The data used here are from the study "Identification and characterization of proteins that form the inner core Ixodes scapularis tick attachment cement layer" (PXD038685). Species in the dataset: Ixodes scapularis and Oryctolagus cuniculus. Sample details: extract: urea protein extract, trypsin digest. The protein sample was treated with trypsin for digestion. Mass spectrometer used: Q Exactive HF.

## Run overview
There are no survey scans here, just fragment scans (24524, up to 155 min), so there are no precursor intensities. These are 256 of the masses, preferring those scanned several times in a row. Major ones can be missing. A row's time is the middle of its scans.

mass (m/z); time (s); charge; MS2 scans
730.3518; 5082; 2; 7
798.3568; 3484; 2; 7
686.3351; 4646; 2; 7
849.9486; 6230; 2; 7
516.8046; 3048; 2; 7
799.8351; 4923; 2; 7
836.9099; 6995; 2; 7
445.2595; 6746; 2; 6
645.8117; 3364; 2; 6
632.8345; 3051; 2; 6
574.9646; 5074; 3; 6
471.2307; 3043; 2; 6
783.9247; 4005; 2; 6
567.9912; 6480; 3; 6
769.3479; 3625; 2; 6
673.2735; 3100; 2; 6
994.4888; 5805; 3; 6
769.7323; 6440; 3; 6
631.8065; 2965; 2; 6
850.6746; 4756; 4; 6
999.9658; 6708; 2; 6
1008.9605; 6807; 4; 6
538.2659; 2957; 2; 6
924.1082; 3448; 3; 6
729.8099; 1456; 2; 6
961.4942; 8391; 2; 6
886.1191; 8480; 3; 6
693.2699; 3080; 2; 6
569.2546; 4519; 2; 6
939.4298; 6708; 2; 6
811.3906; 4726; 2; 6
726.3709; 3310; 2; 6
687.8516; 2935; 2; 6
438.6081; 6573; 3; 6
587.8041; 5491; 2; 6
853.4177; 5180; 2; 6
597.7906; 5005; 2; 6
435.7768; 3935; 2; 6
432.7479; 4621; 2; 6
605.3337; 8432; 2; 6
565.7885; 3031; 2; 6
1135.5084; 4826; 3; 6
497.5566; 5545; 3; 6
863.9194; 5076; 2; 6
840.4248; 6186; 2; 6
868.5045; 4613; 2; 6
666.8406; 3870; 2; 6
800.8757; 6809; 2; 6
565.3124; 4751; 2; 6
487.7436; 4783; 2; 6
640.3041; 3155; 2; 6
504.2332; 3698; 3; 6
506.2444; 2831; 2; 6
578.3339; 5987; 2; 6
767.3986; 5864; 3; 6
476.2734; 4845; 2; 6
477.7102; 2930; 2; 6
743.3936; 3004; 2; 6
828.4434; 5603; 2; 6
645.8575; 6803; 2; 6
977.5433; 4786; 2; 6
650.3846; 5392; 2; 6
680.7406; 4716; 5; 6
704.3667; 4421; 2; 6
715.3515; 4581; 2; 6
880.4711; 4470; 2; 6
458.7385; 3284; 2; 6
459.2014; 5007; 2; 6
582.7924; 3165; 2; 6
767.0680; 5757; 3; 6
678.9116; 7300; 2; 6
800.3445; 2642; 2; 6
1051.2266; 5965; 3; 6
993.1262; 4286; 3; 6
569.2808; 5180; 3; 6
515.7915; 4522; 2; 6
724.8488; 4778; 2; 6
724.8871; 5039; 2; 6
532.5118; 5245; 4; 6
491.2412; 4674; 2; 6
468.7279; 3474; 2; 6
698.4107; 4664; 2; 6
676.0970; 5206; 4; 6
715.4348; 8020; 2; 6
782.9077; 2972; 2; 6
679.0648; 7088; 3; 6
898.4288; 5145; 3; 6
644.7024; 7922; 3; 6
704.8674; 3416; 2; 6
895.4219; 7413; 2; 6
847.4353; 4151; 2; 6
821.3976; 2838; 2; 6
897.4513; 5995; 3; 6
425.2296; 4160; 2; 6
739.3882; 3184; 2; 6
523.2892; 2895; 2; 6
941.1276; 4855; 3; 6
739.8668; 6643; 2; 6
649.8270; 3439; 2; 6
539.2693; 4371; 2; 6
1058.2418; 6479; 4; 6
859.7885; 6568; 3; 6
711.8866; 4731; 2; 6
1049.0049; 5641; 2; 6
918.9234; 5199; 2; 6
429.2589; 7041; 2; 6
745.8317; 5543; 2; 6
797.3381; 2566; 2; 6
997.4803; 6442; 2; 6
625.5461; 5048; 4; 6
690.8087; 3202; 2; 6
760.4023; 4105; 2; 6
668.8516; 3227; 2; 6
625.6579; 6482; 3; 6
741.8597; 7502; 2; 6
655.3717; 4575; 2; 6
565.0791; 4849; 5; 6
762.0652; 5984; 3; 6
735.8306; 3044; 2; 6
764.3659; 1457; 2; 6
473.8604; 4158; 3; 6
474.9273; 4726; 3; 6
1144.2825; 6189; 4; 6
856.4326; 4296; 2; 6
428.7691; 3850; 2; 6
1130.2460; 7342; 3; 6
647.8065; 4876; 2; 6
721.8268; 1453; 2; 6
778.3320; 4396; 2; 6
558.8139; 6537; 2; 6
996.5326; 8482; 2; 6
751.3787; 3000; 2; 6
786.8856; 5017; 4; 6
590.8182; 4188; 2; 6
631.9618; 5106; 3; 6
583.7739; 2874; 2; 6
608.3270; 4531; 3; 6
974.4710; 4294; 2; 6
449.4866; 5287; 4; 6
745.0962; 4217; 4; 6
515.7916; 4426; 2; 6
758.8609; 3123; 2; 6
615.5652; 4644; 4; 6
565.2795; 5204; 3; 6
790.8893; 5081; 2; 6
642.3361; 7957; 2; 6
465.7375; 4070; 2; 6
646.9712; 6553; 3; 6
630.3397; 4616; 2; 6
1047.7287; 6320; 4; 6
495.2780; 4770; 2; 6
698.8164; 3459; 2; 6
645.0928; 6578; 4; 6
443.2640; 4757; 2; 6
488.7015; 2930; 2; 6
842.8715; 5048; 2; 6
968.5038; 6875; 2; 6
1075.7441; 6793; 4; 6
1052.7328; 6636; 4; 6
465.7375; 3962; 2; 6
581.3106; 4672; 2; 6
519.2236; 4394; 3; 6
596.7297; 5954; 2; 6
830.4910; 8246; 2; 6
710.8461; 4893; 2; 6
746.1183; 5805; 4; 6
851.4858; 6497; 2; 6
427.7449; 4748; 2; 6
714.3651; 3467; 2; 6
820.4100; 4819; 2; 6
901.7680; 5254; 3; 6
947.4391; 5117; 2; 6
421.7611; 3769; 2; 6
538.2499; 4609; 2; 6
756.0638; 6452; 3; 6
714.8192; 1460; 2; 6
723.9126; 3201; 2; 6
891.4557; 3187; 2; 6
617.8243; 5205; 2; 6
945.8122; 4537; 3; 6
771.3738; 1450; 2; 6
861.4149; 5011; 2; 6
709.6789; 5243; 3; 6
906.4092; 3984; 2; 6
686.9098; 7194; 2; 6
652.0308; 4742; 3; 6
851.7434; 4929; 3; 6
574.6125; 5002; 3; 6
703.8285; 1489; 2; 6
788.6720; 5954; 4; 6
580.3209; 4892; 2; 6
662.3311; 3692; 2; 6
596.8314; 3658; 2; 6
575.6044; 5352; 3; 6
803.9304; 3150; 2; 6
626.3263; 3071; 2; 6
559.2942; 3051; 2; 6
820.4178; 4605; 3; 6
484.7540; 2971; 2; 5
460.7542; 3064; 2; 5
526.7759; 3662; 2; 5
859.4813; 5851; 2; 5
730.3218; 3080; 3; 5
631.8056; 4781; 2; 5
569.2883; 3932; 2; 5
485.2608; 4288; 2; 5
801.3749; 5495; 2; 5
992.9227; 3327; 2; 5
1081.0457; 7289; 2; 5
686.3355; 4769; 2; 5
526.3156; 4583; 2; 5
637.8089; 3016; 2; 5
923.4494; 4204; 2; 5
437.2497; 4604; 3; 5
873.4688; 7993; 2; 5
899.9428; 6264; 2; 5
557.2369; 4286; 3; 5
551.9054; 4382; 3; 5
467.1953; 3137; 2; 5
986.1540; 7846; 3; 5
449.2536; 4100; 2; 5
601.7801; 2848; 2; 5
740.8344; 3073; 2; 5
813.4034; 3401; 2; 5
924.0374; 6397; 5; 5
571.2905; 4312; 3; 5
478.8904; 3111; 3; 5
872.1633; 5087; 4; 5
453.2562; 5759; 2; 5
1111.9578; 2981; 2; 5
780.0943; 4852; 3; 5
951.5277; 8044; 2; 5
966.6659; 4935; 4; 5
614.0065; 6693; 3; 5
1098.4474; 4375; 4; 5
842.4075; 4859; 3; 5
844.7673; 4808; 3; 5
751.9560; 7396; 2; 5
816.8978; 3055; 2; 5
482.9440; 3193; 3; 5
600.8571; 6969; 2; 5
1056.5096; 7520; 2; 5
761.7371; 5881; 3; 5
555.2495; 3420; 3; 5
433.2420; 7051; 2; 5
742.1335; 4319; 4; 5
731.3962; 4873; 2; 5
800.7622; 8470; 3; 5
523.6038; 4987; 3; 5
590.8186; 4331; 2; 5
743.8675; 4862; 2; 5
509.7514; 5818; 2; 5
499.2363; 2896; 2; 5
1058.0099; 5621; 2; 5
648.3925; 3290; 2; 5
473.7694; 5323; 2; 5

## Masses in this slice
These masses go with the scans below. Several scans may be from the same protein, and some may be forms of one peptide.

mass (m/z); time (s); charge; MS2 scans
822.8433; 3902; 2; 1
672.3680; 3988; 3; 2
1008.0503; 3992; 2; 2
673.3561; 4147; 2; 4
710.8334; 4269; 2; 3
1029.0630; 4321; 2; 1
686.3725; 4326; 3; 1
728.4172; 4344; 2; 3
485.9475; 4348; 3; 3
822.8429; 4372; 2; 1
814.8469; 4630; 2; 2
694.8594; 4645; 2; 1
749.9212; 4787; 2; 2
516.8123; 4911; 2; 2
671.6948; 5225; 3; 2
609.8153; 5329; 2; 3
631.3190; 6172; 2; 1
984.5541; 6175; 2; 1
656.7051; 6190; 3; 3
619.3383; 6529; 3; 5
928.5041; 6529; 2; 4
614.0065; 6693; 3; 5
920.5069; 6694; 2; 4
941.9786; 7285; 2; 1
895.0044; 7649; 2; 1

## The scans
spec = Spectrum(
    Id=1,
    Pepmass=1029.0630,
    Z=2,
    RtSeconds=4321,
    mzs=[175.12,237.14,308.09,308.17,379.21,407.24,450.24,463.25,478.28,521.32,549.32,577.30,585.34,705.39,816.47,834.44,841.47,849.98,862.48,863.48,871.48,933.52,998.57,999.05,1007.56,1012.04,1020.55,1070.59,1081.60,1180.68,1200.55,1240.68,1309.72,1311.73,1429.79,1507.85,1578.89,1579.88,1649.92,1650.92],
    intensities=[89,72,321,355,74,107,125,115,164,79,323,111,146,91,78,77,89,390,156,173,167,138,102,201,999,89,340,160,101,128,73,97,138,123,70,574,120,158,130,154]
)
Putative IDs:
- SLDLRPTNALVEK(carb)NGGTTK, 0.30
Peak identities:
463.25	y5
577.30	y6
585.34	b5
862.48	y16-H2O^2+
871.48	y16^2+
1020.55	precursor-NH3^2+
1081.60	b10
1180.68	b11
1309.72	b12

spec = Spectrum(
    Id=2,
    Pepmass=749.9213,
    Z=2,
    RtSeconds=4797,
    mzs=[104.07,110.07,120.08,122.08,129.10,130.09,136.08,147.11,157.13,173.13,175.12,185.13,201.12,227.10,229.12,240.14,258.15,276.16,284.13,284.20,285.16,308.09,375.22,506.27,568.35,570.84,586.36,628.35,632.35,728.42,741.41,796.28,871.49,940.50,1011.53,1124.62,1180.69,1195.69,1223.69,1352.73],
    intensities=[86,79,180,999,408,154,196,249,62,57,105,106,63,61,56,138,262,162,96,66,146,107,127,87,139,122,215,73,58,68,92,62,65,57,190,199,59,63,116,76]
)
Putative IDs:
- (carb)-SLDLRPTNALVEK, 0.50
Peak identities:
129.10	y1-H2O
130.09	y1-NH3
147.11	y1
258.15	y2-H2O
276.16	y2
284.20	int(ALV)
375.22	y3
506.27	b9^2+
570.84	y10^2+
628.35	b5
741.41	precursor-NH3^2+
871.49	y8
1011.53	b9
1124.62	b10
1195.69	a11
1223.69	b11
1352.73	b12

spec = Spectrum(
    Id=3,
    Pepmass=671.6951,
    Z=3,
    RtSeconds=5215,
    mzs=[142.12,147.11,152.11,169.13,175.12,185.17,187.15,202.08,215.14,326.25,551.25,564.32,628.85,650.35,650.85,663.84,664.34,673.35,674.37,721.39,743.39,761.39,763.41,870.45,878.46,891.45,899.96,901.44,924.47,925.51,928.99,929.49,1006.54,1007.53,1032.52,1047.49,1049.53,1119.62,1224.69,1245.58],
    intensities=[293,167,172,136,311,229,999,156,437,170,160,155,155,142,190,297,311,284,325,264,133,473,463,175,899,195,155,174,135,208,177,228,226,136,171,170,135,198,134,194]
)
Putative IDs: not identified

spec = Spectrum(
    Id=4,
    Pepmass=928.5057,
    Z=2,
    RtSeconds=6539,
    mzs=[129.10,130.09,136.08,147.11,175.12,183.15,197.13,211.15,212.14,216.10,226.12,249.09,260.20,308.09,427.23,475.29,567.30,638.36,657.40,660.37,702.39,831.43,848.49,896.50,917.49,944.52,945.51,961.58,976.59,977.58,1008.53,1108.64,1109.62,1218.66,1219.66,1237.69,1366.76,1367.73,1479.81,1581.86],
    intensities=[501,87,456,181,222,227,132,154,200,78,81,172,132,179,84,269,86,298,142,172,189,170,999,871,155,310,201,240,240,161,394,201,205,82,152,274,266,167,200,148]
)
Putative IDs:
- KM(ox)TLEEFLPIYSQIK, 0.99
Peak identities:
129.10	y1-H2O
130.09	y1-NH3
136.08	imm. Y
147.11	y1
212.14	b2-CH4SO
260.20	y2
475.29	y4
638.36	y5
702.39	int(PIYSQI)
831.43	b7-CH4SO
848.49	y7
896.50	precursor-CH4SO^2+
944.52	b8-CH4SO
961.58	y8
1008.53	b8
1108.64	y9
1218.66	b10
1219.66	y10-H2O
1237.69	y10
1366.76	y11
1479.81	y12

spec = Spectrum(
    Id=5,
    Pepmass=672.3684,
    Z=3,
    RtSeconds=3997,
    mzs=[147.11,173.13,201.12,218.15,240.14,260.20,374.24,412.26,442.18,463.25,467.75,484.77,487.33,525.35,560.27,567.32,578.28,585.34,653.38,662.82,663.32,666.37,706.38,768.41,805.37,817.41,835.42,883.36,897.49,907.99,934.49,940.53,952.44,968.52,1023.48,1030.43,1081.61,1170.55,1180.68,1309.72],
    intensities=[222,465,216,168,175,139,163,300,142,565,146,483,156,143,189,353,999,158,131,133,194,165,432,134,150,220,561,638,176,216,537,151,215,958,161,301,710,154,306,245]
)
Putative IDs:
- SLDLRPTNALVEKN(deam)GGTTK, 0.98
Peak identities:
147.11	y1
173.13	a2
201.12	b2
463.25	y5
467.75	y9^2+
484.77	b9^2+
560.27	y6-H2O
567.32	y16^3+
578.28	y6
585.34	b5
666.37	precursor-H2O^3+
706.38	y7
768.41	b14-NH3^2+
817.41	y8-H2O
835.42	y8
897.49	b8
907.99	y17^2+
934.49	y9
940.53	a9
968.52	b9
1081.61	b10
1180.68	b11
1309.72	b12

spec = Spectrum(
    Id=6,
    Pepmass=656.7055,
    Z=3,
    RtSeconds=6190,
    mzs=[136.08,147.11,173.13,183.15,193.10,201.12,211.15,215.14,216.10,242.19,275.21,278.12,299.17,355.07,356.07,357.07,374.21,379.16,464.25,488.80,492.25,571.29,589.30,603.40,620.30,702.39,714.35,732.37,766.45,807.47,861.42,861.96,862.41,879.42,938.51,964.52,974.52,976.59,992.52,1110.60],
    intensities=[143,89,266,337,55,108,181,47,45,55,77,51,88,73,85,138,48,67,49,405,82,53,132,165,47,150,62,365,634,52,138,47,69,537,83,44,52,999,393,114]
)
Putative IDs:
- KMTLEEFLPIYSQIKK, 0.90
Peak identities:
136.08	imm. Y
147.11	y1
183.15	int(LP-CO)
211.15	int(LP)
215.14	int(TL)
216.10	int(SQ)
242.19	int(IK)
275.21	y2
374.21	int(PIY)
379.16	int(YSQ)
488.80	y8^2+
492.25	int(IYSQ)
589.30	int(PIYSQ)
702.39	int(PIYSQI)
714.35	b6-H2O
732.37	b6
766.45	y6
861.42	b7-H2O
862.41	b7-NH3
964.52	a8
976.59	y8
992.52	b8

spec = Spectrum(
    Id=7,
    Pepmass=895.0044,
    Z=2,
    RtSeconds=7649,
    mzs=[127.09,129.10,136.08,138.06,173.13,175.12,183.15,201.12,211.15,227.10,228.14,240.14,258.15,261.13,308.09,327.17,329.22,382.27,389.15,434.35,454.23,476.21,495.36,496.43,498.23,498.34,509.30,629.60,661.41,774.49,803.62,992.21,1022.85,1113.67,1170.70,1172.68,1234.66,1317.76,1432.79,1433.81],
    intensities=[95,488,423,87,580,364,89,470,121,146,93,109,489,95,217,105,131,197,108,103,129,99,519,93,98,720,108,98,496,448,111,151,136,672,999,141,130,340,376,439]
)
Putative IDs:
- SLGVDFGPEILYPLIR, 0.99
Peak identities:
136.08	imm. Y
173.13	a2
175.12	y1
183.15	int(PL-CO)
201.12	b2
211.15	int(PL)
227.10	int(PE)
240.14	b3-H2O
258.15	b3
261.13	int(YP)
454.23	b5-H2O
498.34	y4
661.41	y5
774.49	y6
1113.67	y9
1170.70	y10
1317.76	y11
1432.79	y12

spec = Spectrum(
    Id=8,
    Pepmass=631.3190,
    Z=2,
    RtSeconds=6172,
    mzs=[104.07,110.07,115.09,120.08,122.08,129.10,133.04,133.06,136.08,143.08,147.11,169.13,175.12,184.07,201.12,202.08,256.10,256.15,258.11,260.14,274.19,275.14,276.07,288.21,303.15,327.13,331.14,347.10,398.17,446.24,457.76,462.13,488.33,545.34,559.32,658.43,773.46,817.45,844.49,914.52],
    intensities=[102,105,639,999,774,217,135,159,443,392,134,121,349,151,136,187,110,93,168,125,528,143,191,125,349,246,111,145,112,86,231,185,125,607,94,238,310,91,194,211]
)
Putative IDs:
- (carb)-VDC(cam)ADLGSLLR, 0.85
Peak identities:
115.09	a1
133.04	imm. C(cam)
143.08	b1
175.12	y1
258.11	b2
288.21	y2
347.10	int(DC(cam)A)
462.13	int(DC(cam)AD)
488.33	y4
545.34	y5
658.43	y6
773.46	y7
844.49	y8

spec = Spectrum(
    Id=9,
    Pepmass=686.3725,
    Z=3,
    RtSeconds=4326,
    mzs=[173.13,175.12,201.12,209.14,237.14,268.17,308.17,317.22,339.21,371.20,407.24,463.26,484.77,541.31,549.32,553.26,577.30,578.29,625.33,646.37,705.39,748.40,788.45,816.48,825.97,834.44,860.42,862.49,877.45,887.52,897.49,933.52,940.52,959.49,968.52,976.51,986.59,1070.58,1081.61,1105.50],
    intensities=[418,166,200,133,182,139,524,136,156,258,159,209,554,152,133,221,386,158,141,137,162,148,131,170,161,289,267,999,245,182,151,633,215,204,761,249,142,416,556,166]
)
Putative IDs:
- SLDLRPTNALVEK(carb)NGGTTK, 0.40
Peak identities:
173.13	a2
201.12	b2
463.26	y5
484.77	b9^2+
541.31	b10^2+
577.30	y6
748.40	y7
860.42	y8-NH3
862.49	y16-H2O^2+
877.45	y8
897.49	b8
959.49	y9-NH3
968.52	b9
976.51	y9
1081.61	b10

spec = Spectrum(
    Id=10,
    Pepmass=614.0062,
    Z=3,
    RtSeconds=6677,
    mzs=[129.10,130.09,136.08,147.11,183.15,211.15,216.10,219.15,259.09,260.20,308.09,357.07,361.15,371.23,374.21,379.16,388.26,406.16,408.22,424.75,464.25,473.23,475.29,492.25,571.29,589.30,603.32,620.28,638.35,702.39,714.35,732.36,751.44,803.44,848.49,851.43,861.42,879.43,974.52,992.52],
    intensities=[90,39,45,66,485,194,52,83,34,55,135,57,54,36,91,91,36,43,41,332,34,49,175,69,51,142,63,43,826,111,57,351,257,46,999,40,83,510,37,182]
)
Compared with scan 4, this peptide measures about 16.00 Da lighter. The peaks in common include that scan's y1, y2, y4, y5 and y7. Shifted by that mass: that scan's b8 to 992.52.
Putative IDs:
- KMTLEEFLPIYSQIK, 0.99
Peak identities:
129.10	y1-H2O
130.09	y1-NH3
136.08	imm. Y
147.11	y1
183.15	int(LP-CO)
211.15	int(LP)
216.10	int(SQ)
259.09	int(EE)
260.20	y2
361.15	int(YSQ-H2O)
371.23	y3-NH3
374.21	int(PIY)
379.16	int(YSQ)
388.26	y3
406.16	int(EEF)
424.75	y7^2+
473.23	int(TLEE)
475.29	y4
492.25	int(IYSQ)
589.30	int(PIYSQ)
603.32	b5
638.35	y5
702.39	int(PIYSQI)
714.35	b6-H2O
732.36	b6
751.44	y6
848.49	y7
861.42	b7-H2O
879.43	b7
974.52	b8-H2O
992.52	b8

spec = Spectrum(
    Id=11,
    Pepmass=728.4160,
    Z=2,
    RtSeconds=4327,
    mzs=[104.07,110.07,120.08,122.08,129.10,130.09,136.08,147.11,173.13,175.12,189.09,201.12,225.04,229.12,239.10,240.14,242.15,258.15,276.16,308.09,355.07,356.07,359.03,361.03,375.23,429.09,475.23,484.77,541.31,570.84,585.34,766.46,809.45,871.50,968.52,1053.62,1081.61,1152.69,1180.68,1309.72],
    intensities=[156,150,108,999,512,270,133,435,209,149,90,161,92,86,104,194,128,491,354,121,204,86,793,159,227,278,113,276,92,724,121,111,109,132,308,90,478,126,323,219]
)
Against scan 5, the neutral mass is about 559.27 Da lighter. Recurring here: scan 5's b2, b5, b9, b9^2+, b10, b11, b12 and y1. Shifted by that mass: that scan's y8 to 276.16 (y2 here), y9 to 375.23 (y3 here).
Putative IDs:
- SLDLRPTNALVEK, 0.99
Peak identities:
129.10	y1-H2O
130.09	y1-NH3
147.11	y1
173.13	a2
201.12	b2
229.12	int(LD)
258.15	y2-H2O
276.16	y2
375.23	y3
484.77	b9^2+
541.31	b10^2+
570.84	y10^2+
585.34	b5
871.50	y8
968.52	b9
1053.62	a10
1081.61	b10
1152.69	a11
1180.68	b11
1309.72	b12

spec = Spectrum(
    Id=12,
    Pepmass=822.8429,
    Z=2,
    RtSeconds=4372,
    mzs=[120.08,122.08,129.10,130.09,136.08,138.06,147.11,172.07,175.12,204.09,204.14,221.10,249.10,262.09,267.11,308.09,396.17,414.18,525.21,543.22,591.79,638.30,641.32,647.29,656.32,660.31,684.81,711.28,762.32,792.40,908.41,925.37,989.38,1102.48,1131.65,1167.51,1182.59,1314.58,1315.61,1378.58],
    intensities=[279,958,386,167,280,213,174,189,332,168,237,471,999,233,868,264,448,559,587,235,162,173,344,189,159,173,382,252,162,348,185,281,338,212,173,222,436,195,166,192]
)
Putative IDs:
- EHFEIYDM(ox)C(cam)AEGK, 0.99
Peak identities:
120.08	imm. F
129.10	y1-H2O
130.09	y1-NH3
136.08	imm. Y
147.11	y1
204.14	y2
249.10	b2-H2O
267.11	b2
396.17	b3-H2O
414.18	b3
525.21	b4-H2O
543.22	b4
638.30	b5-H2O
647.29	y6-CH4SO
656.32	b5
711.28	y6
762.32	y7-CH4SO
925.37	y8-CH4SO
989.38	y8
1167.51	y10-CH4SO
1314.58	y11-CH4SO
1378.58	y11

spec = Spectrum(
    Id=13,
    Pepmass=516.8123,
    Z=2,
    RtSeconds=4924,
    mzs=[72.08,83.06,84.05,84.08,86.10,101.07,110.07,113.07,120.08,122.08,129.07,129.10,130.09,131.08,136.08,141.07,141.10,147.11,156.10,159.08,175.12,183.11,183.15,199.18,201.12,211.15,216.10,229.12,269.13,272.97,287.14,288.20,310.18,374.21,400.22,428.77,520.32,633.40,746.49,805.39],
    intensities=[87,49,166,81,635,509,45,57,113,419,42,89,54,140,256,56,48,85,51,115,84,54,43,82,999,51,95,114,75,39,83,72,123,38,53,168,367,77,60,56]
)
Putative IDs:
- ASQLIPLYK, 0.99
Peak identities:
84.05	imm. Q-NH3
84.08	imm. K-NH3
86.10	imm. L/I
101.07	imm. Q
129.10	y1-H2O
130.09	y1-NH3
131.08	a2
136.08	imm. Y
141.07	b2-H2O
147.11	y1
159.08	b2
269.13	b3-H2O
287.14	b3
310.18	y2
374.21	int(PLY)
400.22	b4
520.32	y4
633.40	y5
746.49	y6

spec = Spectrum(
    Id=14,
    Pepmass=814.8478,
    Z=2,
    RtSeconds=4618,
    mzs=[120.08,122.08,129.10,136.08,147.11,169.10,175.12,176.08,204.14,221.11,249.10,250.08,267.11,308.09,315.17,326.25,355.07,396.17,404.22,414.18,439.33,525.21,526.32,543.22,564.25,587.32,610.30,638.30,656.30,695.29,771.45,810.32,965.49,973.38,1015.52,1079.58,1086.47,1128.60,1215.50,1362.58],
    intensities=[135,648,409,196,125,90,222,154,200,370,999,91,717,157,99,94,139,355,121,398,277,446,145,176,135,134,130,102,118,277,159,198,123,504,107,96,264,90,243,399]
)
Relative to scan 12, the neutral mass is about 15.99 Da lighter. The peaks in common include that scan's b2, b3, b4, b5, y1 and y2. Moved by the same mass: that scan's y6 to 695.29, y8 to 973.38, y11 to 1362.58.
Putative IDs:
- EHFEIYDMC(cam)AEGK, 0.99
Peak identities:
120.08	imm. F
129.10	y1-H2O
136.08	imm. Y
147.11	y1
204.14	y2
249.10	b2-H2O
267.11	b2
315.17	y3-H2O
396.17	b3-H2O
404.22	y4
414.18	b3
525.21	b4-H2O
543.22	b4
564.25	y5
638.30	b5-H2O
656.30	b5
695.29	y6
810.32	y7
973.38	y8
1086.47	y9
1215.50	y10
1362.58	y11

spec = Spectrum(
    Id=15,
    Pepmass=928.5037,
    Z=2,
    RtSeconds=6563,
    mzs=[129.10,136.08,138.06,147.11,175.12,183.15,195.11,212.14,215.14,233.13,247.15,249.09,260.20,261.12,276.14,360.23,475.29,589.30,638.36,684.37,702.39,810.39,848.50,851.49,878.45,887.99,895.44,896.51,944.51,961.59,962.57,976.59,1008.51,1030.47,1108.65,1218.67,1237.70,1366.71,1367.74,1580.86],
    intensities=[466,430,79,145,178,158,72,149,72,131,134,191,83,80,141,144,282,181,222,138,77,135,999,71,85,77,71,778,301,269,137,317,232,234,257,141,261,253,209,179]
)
Same precursor as scan 4 and at about the same time. Recurring here: scan 4's y1, y2, y4, y5, y7, y8, y9 and y10.
Putative IDs:
- KM(ox)TLEEFLPIYSQIK, 0.99
Peak identities:
129.10	y1-H2O
136.08	imm. Y
147.11	y1
212.14	b2-CH4SO
215.14	int(TL)
249.09	int(M(ox)T)
260.20	y2
276.14	b2
475.29	y4
589.30	int(PIYSQ)
638.36	y5
702.39	int(PIYSQI)
848.50	y7
895.44	b7
896.51	precursor-CH4SO^2+
961.59	y8
1008.51	b8
1108.65	y9
1218.67	b10
1237.70	y10
1366.71	y11
1580.86	y13

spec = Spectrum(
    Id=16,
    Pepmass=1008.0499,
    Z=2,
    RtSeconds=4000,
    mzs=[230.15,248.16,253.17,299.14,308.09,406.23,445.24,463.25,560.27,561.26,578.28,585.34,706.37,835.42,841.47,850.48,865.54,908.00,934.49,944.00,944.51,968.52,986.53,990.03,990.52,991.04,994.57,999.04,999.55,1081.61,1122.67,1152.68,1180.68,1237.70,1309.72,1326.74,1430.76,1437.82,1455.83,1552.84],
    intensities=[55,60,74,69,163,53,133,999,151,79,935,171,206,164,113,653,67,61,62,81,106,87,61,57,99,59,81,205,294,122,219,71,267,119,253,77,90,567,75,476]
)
The same neutral mass as scan 5, in a different charge state and at about the same time. The peaks in common include scan 5's b10, b11, b12, y5, y6, y8, y9 and y17^2+.
Putative IDs:
- SLDLRPTNALVEKN(deam)GGTTK, 0.99
Peak identities:
230.15	y2-H2O
248.16	y2
406.23	y4
445.24	y5-H2O
463.25	y5
560.27	y6-H2O
578.28	y6
585.34	b5
835.42	y8
841.47	y16-H2O^2+
850.48	y16^2+
908.00	y17^2+
934.49	y9
968.52	b9
999.04	precursor-H2O^2+
999.55	precursor-H2O^2+ 13C
1081.61	b10
1152.68	a11
1180.68	b11
1309.72	b12
1430.76	y14
1437.82	b13
1552.84	b14

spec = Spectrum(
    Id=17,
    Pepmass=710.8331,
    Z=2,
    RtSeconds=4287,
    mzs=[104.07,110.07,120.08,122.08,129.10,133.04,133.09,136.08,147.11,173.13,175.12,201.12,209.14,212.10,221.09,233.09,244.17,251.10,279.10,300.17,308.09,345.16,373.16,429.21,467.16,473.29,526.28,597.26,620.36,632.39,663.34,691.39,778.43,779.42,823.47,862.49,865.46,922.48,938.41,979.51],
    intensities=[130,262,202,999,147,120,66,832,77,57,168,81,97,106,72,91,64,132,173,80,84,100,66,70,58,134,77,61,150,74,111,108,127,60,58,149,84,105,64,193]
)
Putative IDs:
- YDYGGSSAFAQVR, 0.75
Peak identities:
120.08	imm. F
136.08	imm. Y
175.12	y1
221.09	int(YG)
251.10	a2
279.10	b2
473.29	y4
620.36	y5
691.39	y6
778.43	y7
865.46	y8
922.48	y9
979.51	y10

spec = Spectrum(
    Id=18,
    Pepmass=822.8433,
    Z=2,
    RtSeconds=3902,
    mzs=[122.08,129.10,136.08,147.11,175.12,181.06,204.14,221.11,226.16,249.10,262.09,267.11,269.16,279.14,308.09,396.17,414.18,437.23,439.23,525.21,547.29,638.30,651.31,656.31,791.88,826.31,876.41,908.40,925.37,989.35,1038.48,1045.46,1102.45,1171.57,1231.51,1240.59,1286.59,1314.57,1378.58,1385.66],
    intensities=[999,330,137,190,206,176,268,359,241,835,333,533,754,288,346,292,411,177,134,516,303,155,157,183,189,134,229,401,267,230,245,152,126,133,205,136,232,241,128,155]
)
Same precursor as scan 12, but 8 min earlier. Shared peaks include scan 12's b2, b3, b5, y1, y2 and y11.
Putative IDs:
- EHFEIYDM(ox)C(cam)AEGK, 0.99
Peak identities:
129.10	y1-H2O
136.08	imm. Y
147.11	y1
204.14	y2
249.10	b2-H2O
267.11	b2
396.17	b3-H2O
414.18	b3
525.21	b4-H2O
638.30	b5-H2O
656.31	b5
826.31	y7
925.37	y8-CH4SO
1102.45	y9
1231.51	y10
1314.57	y11-CH4SO
1378.58	y11

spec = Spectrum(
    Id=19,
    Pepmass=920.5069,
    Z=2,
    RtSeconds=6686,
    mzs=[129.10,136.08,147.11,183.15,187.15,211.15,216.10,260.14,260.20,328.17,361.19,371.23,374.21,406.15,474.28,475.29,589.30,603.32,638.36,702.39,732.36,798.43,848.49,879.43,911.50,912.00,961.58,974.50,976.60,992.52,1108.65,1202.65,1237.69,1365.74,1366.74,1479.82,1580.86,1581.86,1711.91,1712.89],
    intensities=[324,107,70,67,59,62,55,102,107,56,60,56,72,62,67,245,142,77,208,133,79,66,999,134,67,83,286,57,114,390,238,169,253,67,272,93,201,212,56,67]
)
The same neutral mass as scan 10, at another charge and at about the same time. Recurring here: scan 10's b6, b7, b8, y1, y2, y4, y5 and y7.
Putative IDs:
- KMTLEEFLPIYSQIK, 0.99
Peak identities:
129.10	y1-H2O
136.08	imm. Y
147.11	y1
183.15	int(LP-CO)
211.15	int(LP)
216.10	int(SQ)
260.14	b2
260.20	y2
361.19	b3
371.23	y3-NH3
374.21	int(PIY)
474.28	b4
475.29	y4
589.30	int(PIYSQ)
603.32	b5
638.36	y5
702.39	int(PIYSQI)
732.36	b6
848.49	y7
879.43	b7
911.50	precursor-H2O^2+
912.00	precursor-H2O^2+ 13C
961.58	y8
974.50	b8-H2O
992.52	b8
1108.65	y9
1202.65	b10
1237.69	y10
1366.74	y11
1479.82	y12
1580.86	y13
1581.86	y13 13C
1711.91	y14

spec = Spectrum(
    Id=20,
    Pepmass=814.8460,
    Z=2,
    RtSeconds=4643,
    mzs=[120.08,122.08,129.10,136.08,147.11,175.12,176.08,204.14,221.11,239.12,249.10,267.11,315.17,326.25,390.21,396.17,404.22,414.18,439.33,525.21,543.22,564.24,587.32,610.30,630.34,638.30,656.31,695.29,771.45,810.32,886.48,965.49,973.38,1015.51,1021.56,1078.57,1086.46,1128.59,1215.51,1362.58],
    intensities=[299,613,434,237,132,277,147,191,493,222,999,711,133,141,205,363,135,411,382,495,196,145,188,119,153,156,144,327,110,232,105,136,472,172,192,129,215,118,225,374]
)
The same precursor as scan 14 and at about the same time. Shared peaks include scan 14's y4, y5, y6, y7, y8, y9, y10 and y11.
Putative IDs:
- EHFEIYDMC(cam)AEGK, 0.99
Peak identities:
120.08	imm. F
129.10	y1-H2O
136.08	imm. Y
147.11	y1
204.14	y2
239.12	a2
249.10	b2-H2O
267.11	b2
315.17	y3-H2O
396.17	b3-H2O
404.22	y4
414.18	b3
525.21	b4-H2O
543.22	b4
564.24	y5
656.31	b5
695.29	y6
810.32	y7
973.38	y8
1086.46	y9
1215.51	y10
1362.58	y11

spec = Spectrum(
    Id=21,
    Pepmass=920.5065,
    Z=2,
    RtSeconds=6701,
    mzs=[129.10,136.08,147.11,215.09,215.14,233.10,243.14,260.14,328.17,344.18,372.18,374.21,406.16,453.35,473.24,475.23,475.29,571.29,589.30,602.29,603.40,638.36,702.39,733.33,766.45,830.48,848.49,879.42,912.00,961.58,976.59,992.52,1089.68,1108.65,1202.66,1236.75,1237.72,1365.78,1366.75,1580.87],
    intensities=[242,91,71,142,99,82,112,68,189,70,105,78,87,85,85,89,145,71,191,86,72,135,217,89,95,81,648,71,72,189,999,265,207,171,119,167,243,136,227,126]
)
Same precursor as scan 19 and at about the same time. The peaks in common include scan 19's b10, y1, y4, y5, y7, y8, y9 and y13.
Putative IDs:
- KMTLEEFLPIYSQIK, 0.95
- MTLEEFLPIYSQIKK, 0.05
Peak identities for the first candidate:
129.10	y1-H2O
136.08	imm. Y
147.11	y1
260.14	b2
344.18	int(TLE)
372.18	int(LEE)
374.21	int(PIY)
406.16	int(EEF)
475.23	int(MTLE)
475.29	y4
589.30	int(PIYSQ)
638.36	y5
702.39	int(PIYSQI)
830.48	y7-H2O
848.49	y7
912.00	precursor-NH3^2+
961.58	y8
992.52	b8
1108.65	y9
1202.66	b10
1580.87	y13

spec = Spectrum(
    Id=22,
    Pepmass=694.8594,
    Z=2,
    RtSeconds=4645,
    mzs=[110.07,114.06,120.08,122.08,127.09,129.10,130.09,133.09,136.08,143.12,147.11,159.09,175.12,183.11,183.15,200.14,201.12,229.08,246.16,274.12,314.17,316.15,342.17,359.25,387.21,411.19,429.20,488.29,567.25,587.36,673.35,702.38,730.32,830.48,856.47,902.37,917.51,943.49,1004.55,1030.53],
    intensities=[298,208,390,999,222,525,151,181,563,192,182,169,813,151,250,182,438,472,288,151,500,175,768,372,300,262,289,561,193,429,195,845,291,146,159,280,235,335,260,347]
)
Putative IDs:
- EDLNSKDVELAR, 0.98
Peak identities:
175.12	y1
246.16	y2
314.17	int(ELA)
488.29	y4
587.36	y5
702.38	y6
830.48	y7
917.51	y8

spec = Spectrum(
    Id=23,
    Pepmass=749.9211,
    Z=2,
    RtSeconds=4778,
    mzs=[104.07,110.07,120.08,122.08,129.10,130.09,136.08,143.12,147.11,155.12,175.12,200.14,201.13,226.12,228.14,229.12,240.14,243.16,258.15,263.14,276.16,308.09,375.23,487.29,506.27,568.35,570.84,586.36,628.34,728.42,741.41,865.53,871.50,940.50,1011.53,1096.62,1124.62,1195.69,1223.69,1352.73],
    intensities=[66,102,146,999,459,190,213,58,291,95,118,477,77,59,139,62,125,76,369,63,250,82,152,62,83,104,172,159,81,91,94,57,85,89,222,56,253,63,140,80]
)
Against scan 11, this peptide measures about 43.01 Da heavier. Shared peaks include scan 11's y1, y2, y3, y8 and y10^2+. Moved by the same mass, divided by the ion's charge: that scan's b5 to 628.34, b9 to 1011.53, b9^2+ to 506.27, b10 to 1124.62, b11 to 1223.69.
Putative IDs:
- (carb)-SLDLRPTNALVEK, 0.75
Peak identities:
129.10	y1-H2O
130.09	y1-NH3
147.11	y1
226.12	b2-H2O
258.15	y2-H2O
276.16	y2
375.23	y3
506.27	b9^2+
570.84	y10^2+
628.34	b5
741.41	precursor-NH3^2+
871.50	y8
940.50	b8
1011.53	b9
1096.62	a10
1124.62	b10
1195.69	a11
1223.69	b11
1352.73	b12

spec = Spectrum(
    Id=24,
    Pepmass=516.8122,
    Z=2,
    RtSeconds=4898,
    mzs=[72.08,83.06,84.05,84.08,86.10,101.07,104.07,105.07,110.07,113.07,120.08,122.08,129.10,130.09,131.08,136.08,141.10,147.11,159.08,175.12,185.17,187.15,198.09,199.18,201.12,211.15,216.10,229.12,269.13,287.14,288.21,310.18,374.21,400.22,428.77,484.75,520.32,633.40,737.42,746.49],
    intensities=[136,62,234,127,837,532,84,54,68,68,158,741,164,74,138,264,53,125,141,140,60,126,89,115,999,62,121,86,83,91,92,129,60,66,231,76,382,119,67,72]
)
The same precursor as scan 13 and at about the same time. The peaks in common include scan 13's b2, b3, b4, y1, y2, y4, y5 and y6.
Putative IDs:
- ASQLIPLYK, 0.99
Peak identities:
84.05	imm. Q-NH3
84.08	imm. K-NH3
86.10	imm. L/I
101.07	imm. Q
129.10	y1-H2O
130.09	y1-NH3
131.08	a2
136.08	imm. Y
147.11	y1
159.08	b2
269.13	b3-H2O
287.14	b3
310.18	y2
374.21	int(PLY)
400.22	b4
520.32	y4
633.40	y5
746.49	y6

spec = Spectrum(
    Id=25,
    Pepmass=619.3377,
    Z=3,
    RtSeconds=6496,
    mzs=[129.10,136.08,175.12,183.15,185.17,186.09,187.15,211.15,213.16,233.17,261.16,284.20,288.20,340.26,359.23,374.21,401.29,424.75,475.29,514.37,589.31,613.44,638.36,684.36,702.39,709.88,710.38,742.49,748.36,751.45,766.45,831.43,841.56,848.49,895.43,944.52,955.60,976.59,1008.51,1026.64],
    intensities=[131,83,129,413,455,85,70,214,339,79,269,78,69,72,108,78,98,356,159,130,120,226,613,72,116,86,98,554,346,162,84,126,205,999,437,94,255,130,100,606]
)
Same neutral mass as scan 15, in a different charge state. Recurring here: scan 15's b7, b8, y4, y5 and y7.
Putative IDs:
- KM(ox)TLEEFLPIYSQIK, 0.90
Peak identities:
129.10	y1-H2O
136.08	imm. Y
374.21	int(PIY)
424.75	y7^2+
475.29	y4
589.31	int(PIYSQ)
638.36	y5
684.36	b6-CH4SO
702.39	int(PIYSQI)
748.36	b6
751.45	y6
831.43	b7-CH4SO
848.49	y7
895.43	b7
944.52	b8-CH4SO
1008.51	b8
Likely also present: VLANVEVLLIR, charge 2, m/z 619.90; its peaks: y1 175.12, b2 213.16, b3 284.20, y2 288.20, y3 401.29, y4 514.37, y5 613.44, y6 742.49, y7 841.56, y8 955.60, y9 1026.64

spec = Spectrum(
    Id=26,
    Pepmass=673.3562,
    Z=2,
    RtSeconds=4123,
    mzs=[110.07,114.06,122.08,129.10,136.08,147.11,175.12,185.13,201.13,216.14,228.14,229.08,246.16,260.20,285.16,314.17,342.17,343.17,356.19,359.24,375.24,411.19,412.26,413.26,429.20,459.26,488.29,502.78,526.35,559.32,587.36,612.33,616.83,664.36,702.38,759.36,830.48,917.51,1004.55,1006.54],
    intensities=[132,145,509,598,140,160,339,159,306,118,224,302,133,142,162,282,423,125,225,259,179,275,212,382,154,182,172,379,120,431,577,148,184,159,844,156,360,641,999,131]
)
Putative IDs:
- (ac)-ADLSSKDVELAR, 0.99
Peak identities:
114.06	b1
175.12	y1
185.13	int(LA)
201.13	int(LS)
216.14	int(SK)
229.08	b2
246.16	y2
314.17	a3
342.17	b3
359.24	y3
411.19	b4-H2O
429.20	b4
459.26	y8^2+
488.29	y4
502.78	y9^2+
559.32	y10^2+
587.36	y5
616.83	y11^2+
664.36	precursor-H2O^2+
702.38	y6
759.36	b7
830.48	y7
917.51	y8
1004.55	y9

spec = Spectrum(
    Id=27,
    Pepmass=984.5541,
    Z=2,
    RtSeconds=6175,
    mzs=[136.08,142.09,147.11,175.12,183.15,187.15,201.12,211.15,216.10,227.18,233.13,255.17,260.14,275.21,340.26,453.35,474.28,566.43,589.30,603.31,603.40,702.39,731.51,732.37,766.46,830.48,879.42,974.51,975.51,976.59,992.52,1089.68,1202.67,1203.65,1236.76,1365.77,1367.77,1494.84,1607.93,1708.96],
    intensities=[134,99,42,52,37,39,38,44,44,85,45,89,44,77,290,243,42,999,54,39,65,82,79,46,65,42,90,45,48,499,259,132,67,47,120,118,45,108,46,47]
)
The same neutral mass as scan 6, in a different charge state and at about the same time. Shared peaks include that scan's b6, b8, y1, y2, y6 and y8.
Putative IDs:
- KMTLEEFLPIYSQIKK, 0.99
Peak identities:
136.08	imm. Y
147.11	y1
183.15	int(LP-CO)
211.15	int(LP)
216.10	int(SQ)
260.14	b2
275.21	y2
474.28	b4
589.30	int(PIYSQ)
603.31	b5
702.39	int(PIYSQI)
732.37	b6
766.46	y6
879.42	b7
974.51	b8-H2O
975.51	b8-NH3
976.59	y8
992.52	b8
1089.68	y9
1202.67	b10
1236.76	y10
1365.77	y11
1494.84	y12
1607.93	y13
1708.96	y14

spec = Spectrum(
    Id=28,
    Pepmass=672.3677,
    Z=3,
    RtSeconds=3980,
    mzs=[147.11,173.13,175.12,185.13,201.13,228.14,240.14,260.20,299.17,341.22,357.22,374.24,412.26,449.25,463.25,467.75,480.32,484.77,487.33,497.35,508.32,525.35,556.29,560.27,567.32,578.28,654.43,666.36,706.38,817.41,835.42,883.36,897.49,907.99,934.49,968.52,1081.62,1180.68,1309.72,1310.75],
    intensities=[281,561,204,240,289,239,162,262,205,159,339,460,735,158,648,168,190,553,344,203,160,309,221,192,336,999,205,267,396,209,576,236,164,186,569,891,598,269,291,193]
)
Same precursor as scan 5 and at about the same time. Recurring here: that scan's y5, y6, y7, y8, y9, y9^2+, y16^3+ and y17^2+.
Putative IDs:
- SLDLRPTNALVEKN(deam)GGTTK, 0.98
Peak identities:
147.11	y1
173.13	a2
185.13	int(AL)
201.13	b2
299.17	int(NAL)
357.22	int(VEK)
449.25	b8^2+
463.25	y5
467.75	y9^2+
484.77	b9^2+
560.27	y6-H2O
567.32	y16^3+
578.28	y6
666.36	precursor-H2O^3+
706.38	y7
817.41	y8-H2O
835.42	y8
897.49	b8
907.99	y17^2+
934.49	y9
968.52	b9
1081.62	b10
1180.68	b11
1309.72	b12

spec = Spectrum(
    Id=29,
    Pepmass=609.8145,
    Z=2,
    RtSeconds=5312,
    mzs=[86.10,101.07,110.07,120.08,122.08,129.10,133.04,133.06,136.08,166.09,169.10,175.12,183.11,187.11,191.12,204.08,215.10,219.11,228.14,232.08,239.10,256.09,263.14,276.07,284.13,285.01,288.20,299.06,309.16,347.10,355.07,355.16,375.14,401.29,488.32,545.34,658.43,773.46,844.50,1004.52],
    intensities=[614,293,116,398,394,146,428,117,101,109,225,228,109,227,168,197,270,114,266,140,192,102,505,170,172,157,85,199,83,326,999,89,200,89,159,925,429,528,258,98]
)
Compared with scan 8, the neutral mass is about 43.01 Da lighter. Recurring here: that scan's y1, y2, y4, y5, y6, y7 and y8. Moved by the same mass: scan 8's b2 to 215.10.
Putative IDs:
- VDC(cam)ADLGSLLR, 0.99
Peak identities:
86.10	imm. L/I
133.04	imm. C(cam)
175.12	y1
187.11	a2
215.10	b2
288.20	y2
347.10	int(DC(cam)A)
375.14	b3
401.29	y3
488.32	y4
545.34	y5
658.43	y6
773.46	y7
844.50	y8
1004.52	y9

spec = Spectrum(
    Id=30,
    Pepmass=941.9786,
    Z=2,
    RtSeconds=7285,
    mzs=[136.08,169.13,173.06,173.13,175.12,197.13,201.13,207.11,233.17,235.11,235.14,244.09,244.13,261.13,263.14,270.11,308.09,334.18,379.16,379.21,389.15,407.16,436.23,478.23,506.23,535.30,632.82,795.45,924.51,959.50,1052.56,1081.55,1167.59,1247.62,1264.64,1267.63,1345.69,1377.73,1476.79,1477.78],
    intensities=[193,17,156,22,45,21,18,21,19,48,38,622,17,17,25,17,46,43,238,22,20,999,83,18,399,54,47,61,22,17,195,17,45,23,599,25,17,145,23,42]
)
Putative IDs:
- (carb)-EAYVLPDGAEFIVGGFR, 0.90
Peak identities:
136.08	imm. Y
173.06	b1
175.12	y1
207.11	int(AY-CO)
235.11	int(AY)
235.14	int(YV-CO)
244.09	b2
263.14	int(YV)
270.11	int(PDG)
334.18	int(AYV)
379.16	a3
379.21	y3
389.15	b3-H2O
407.16	b3
436.23	y4
478.23	a4
506.23	b4
535.30	y5
632.82	y12^2+
795.45	y7
924.51	y8
1052.56	y10
1167.59	y11
1247.62	y12-NH3
1264.64	y12
1377.73	y13
1476.79	y14

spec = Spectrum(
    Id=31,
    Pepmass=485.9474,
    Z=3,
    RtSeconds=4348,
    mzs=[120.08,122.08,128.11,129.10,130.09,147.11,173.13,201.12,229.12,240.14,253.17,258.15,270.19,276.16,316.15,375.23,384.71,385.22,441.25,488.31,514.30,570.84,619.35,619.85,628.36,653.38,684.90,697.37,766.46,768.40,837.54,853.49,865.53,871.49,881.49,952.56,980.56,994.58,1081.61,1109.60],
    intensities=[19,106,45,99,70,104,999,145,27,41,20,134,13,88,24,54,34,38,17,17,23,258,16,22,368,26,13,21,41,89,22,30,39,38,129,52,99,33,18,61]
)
The same neutral mass as scan 11, in a different charge state and at about the same time. Recurring here: scan 11's b2, b10, y1, y2, y3, y8 and y10^2+.
Putative IDs:
- SLDLRPTNALVEK, 0.99
Peak identities:
129.10	y1-H2O
130.09	y1-NH3
147.11	y1
173.13	a2
201.12	b2
229.12	int(LD)
258.15	y2-H2O
270.19	int(LR)
276.16	y2
316.15	b3
375.23	y3
385.22	int(DLR)
488.31	y4
514.30	y9^2+
570.84	y10^2+
619.35	y11-H2O^2+
619.85	y11-NH3^2+
628.36	y11^2+
684.90	y12^2+
871.49	y8
1081.61	b10

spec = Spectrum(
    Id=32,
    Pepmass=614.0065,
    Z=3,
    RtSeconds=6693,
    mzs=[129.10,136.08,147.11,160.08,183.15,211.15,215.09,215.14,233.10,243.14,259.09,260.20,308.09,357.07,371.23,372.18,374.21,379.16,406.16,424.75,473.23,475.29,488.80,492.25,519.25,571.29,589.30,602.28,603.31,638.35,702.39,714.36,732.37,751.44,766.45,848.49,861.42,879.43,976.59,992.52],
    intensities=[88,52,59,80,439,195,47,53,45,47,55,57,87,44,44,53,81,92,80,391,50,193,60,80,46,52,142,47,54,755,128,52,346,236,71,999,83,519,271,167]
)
The same neutral mass as scan 21, in a different charge state and at about the same time. Recurring here: that scan's b8, y1, y4, y5 and y7.
Putative IDs:
- KMTLEEFLPIYSQIK, 0.99
Peak identities:
129.10	y1-H2O
136.08	imm. Y
147.11	y1
183.15	int(LP-CO)
211.15	int(LP)
215.09	int(MT-H2O)
215.14	int(TL)
233.10	int(MT)
243.14	int(LE)
259.09	int(EE)
260.20	y2
371.23	y3-NH3
372.18	int(LEE)
374.21	int(PIY)
379.16	int(YSQ)
406.16	int(EEF)
424.75	y7^2+
475.29	y4
492.25	int(IYSQ)
519.25	int(LEEF)
589.30	int(PIYSQ)
638.35	y5
702.39	int(PIYSQI)
714.36	b6-H2O
732.37	b6
751.44	y6
848.49	y7
861.42	b7-H2O
879.43	b7
992.52	b8

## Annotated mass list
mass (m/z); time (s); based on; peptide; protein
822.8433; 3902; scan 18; EHFEIYDM(ox)C(cam)AEGK; Putative myosin alkali light chain protein (A0A4D5RFL1)
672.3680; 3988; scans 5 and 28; SLDLRPTNALVEKN(deam)GGTTK; Putative myosin alkali light chain protein (A0A4D5RFL1)
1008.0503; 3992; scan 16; SLDLRPTNALVEKN(deam)GGTTK; Putative myosin alkali light chain protein (A0A4D5RFL1)
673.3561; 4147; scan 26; (ac)-ADLSSKDVELAR; Putative myosin alkali light chain protein (A0A4D5RFL1)
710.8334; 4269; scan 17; YDYGGSSAFAQVR (uncertain); -
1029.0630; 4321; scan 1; SLDLRPTNALVEK(carb)NGGTTK (only a guess); Putative myosin alkali light chain protein (A0A4D5RFL1), if the peptide is right
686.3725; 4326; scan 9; SLDLRPTNALVEK(carb)NGGTTK (only a guess); Putative myosin alkali light chain protein (A0A4D5RFL1), if the peptide is right
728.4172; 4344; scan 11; SLDLRPTNALVEK; Putative myosin alkali light chain protein (A0A4D5RFL1)
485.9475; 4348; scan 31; SLDLRPTNALVEK; Putative myosin alkali light chain protein (A0A4D5RFL1)
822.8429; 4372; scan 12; EHFEIYDM(ox)C(cam)AEGK; Putative myosin alkali light chain protein (A0A4D5RFL1)
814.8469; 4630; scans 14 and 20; EHFEIYDMC(cam)AEGK; Putative myosin alkali light chain protein (A0A4D5RFL1)
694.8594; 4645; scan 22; EDLNSKDVELAR; a variant or close relative of Putative myosin alkali light chain protein (A0A4D5RFL1)
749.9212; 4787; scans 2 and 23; (carb)-SLDLRPTNALVEK (uncertain); Putative myosin alkali light chain protein (A0A4D5RFL1), if the peptide is right
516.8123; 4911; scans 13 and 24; ASQLIPLYK; Cuticular protein, putative (B7PLD0)
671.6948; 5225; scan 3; no label; -
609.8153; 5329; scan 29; VDC(cam)ADLGSLLR; Putative myosin alkali light chain protein (A0A4D5RFL1) (or a close relative)
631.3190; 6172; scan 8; (carb)-VDC(cam)ADLGSLLR; Putative myosin alkali light chain protein (A0A4D5RFL1) (or a close relative)
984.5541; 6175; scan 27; KMTLEEFLPIYSQIKK; Putative myosin alkali light chain protein (A0A4D5RFL1)
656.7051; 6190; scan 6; KMTLEEFLPIYSQIKK; Putative myosin alkali light chain protein (A0A4D5RFL1)
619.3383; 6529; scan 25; KM(ox)TLEEFLPIYSQIK; Putative myosin alkali light chain protein (A0A4D5RFL1)
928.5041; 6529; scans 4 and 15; KM(ox)TLEEFLPIYSQIK; Putative myosin alkali light chain protein (A0A4D5RFL1)
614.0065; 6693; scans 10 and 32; KMTLEEFLPIYSQIK; Putative myosin alkali light chain protein (A0A4D5RFL1)
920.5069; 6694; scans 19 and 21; KMTLEEFLPIYSQIK; Putative myosin alkali light chain protein (A0A4D5RFL1)
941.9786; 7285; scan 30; (carb)-EAYVLPDGAEFIVGGFR; Cuticular protein, putative (B7PLD0)
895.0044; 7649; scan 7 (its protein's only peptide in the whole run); SLGVDFGPEILYPLIR; Putative molecular chaperone distantly (A0A4D5S3U1) (rests on one peptide)

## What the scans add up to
- Scans 4, 5, 6, 8, 10, 11, 12, 14, 15, 16, 18, 19, 20, 21, 22, 25, 26, 27, 28, 29, 31 and 32: 8 peptides of Putative myosin alkali light chain protein (A0A4D5RFL1) or of its close relatives. Scans 1, 2, 9 and 23 may belong here too.
- Scans 13, 24 and 30: 2 peptides of Cuticular protein, putative (IscW_ISCW006425, B7PLD0). These scans cover residues 13-29 and 124-132 of its 135 residues.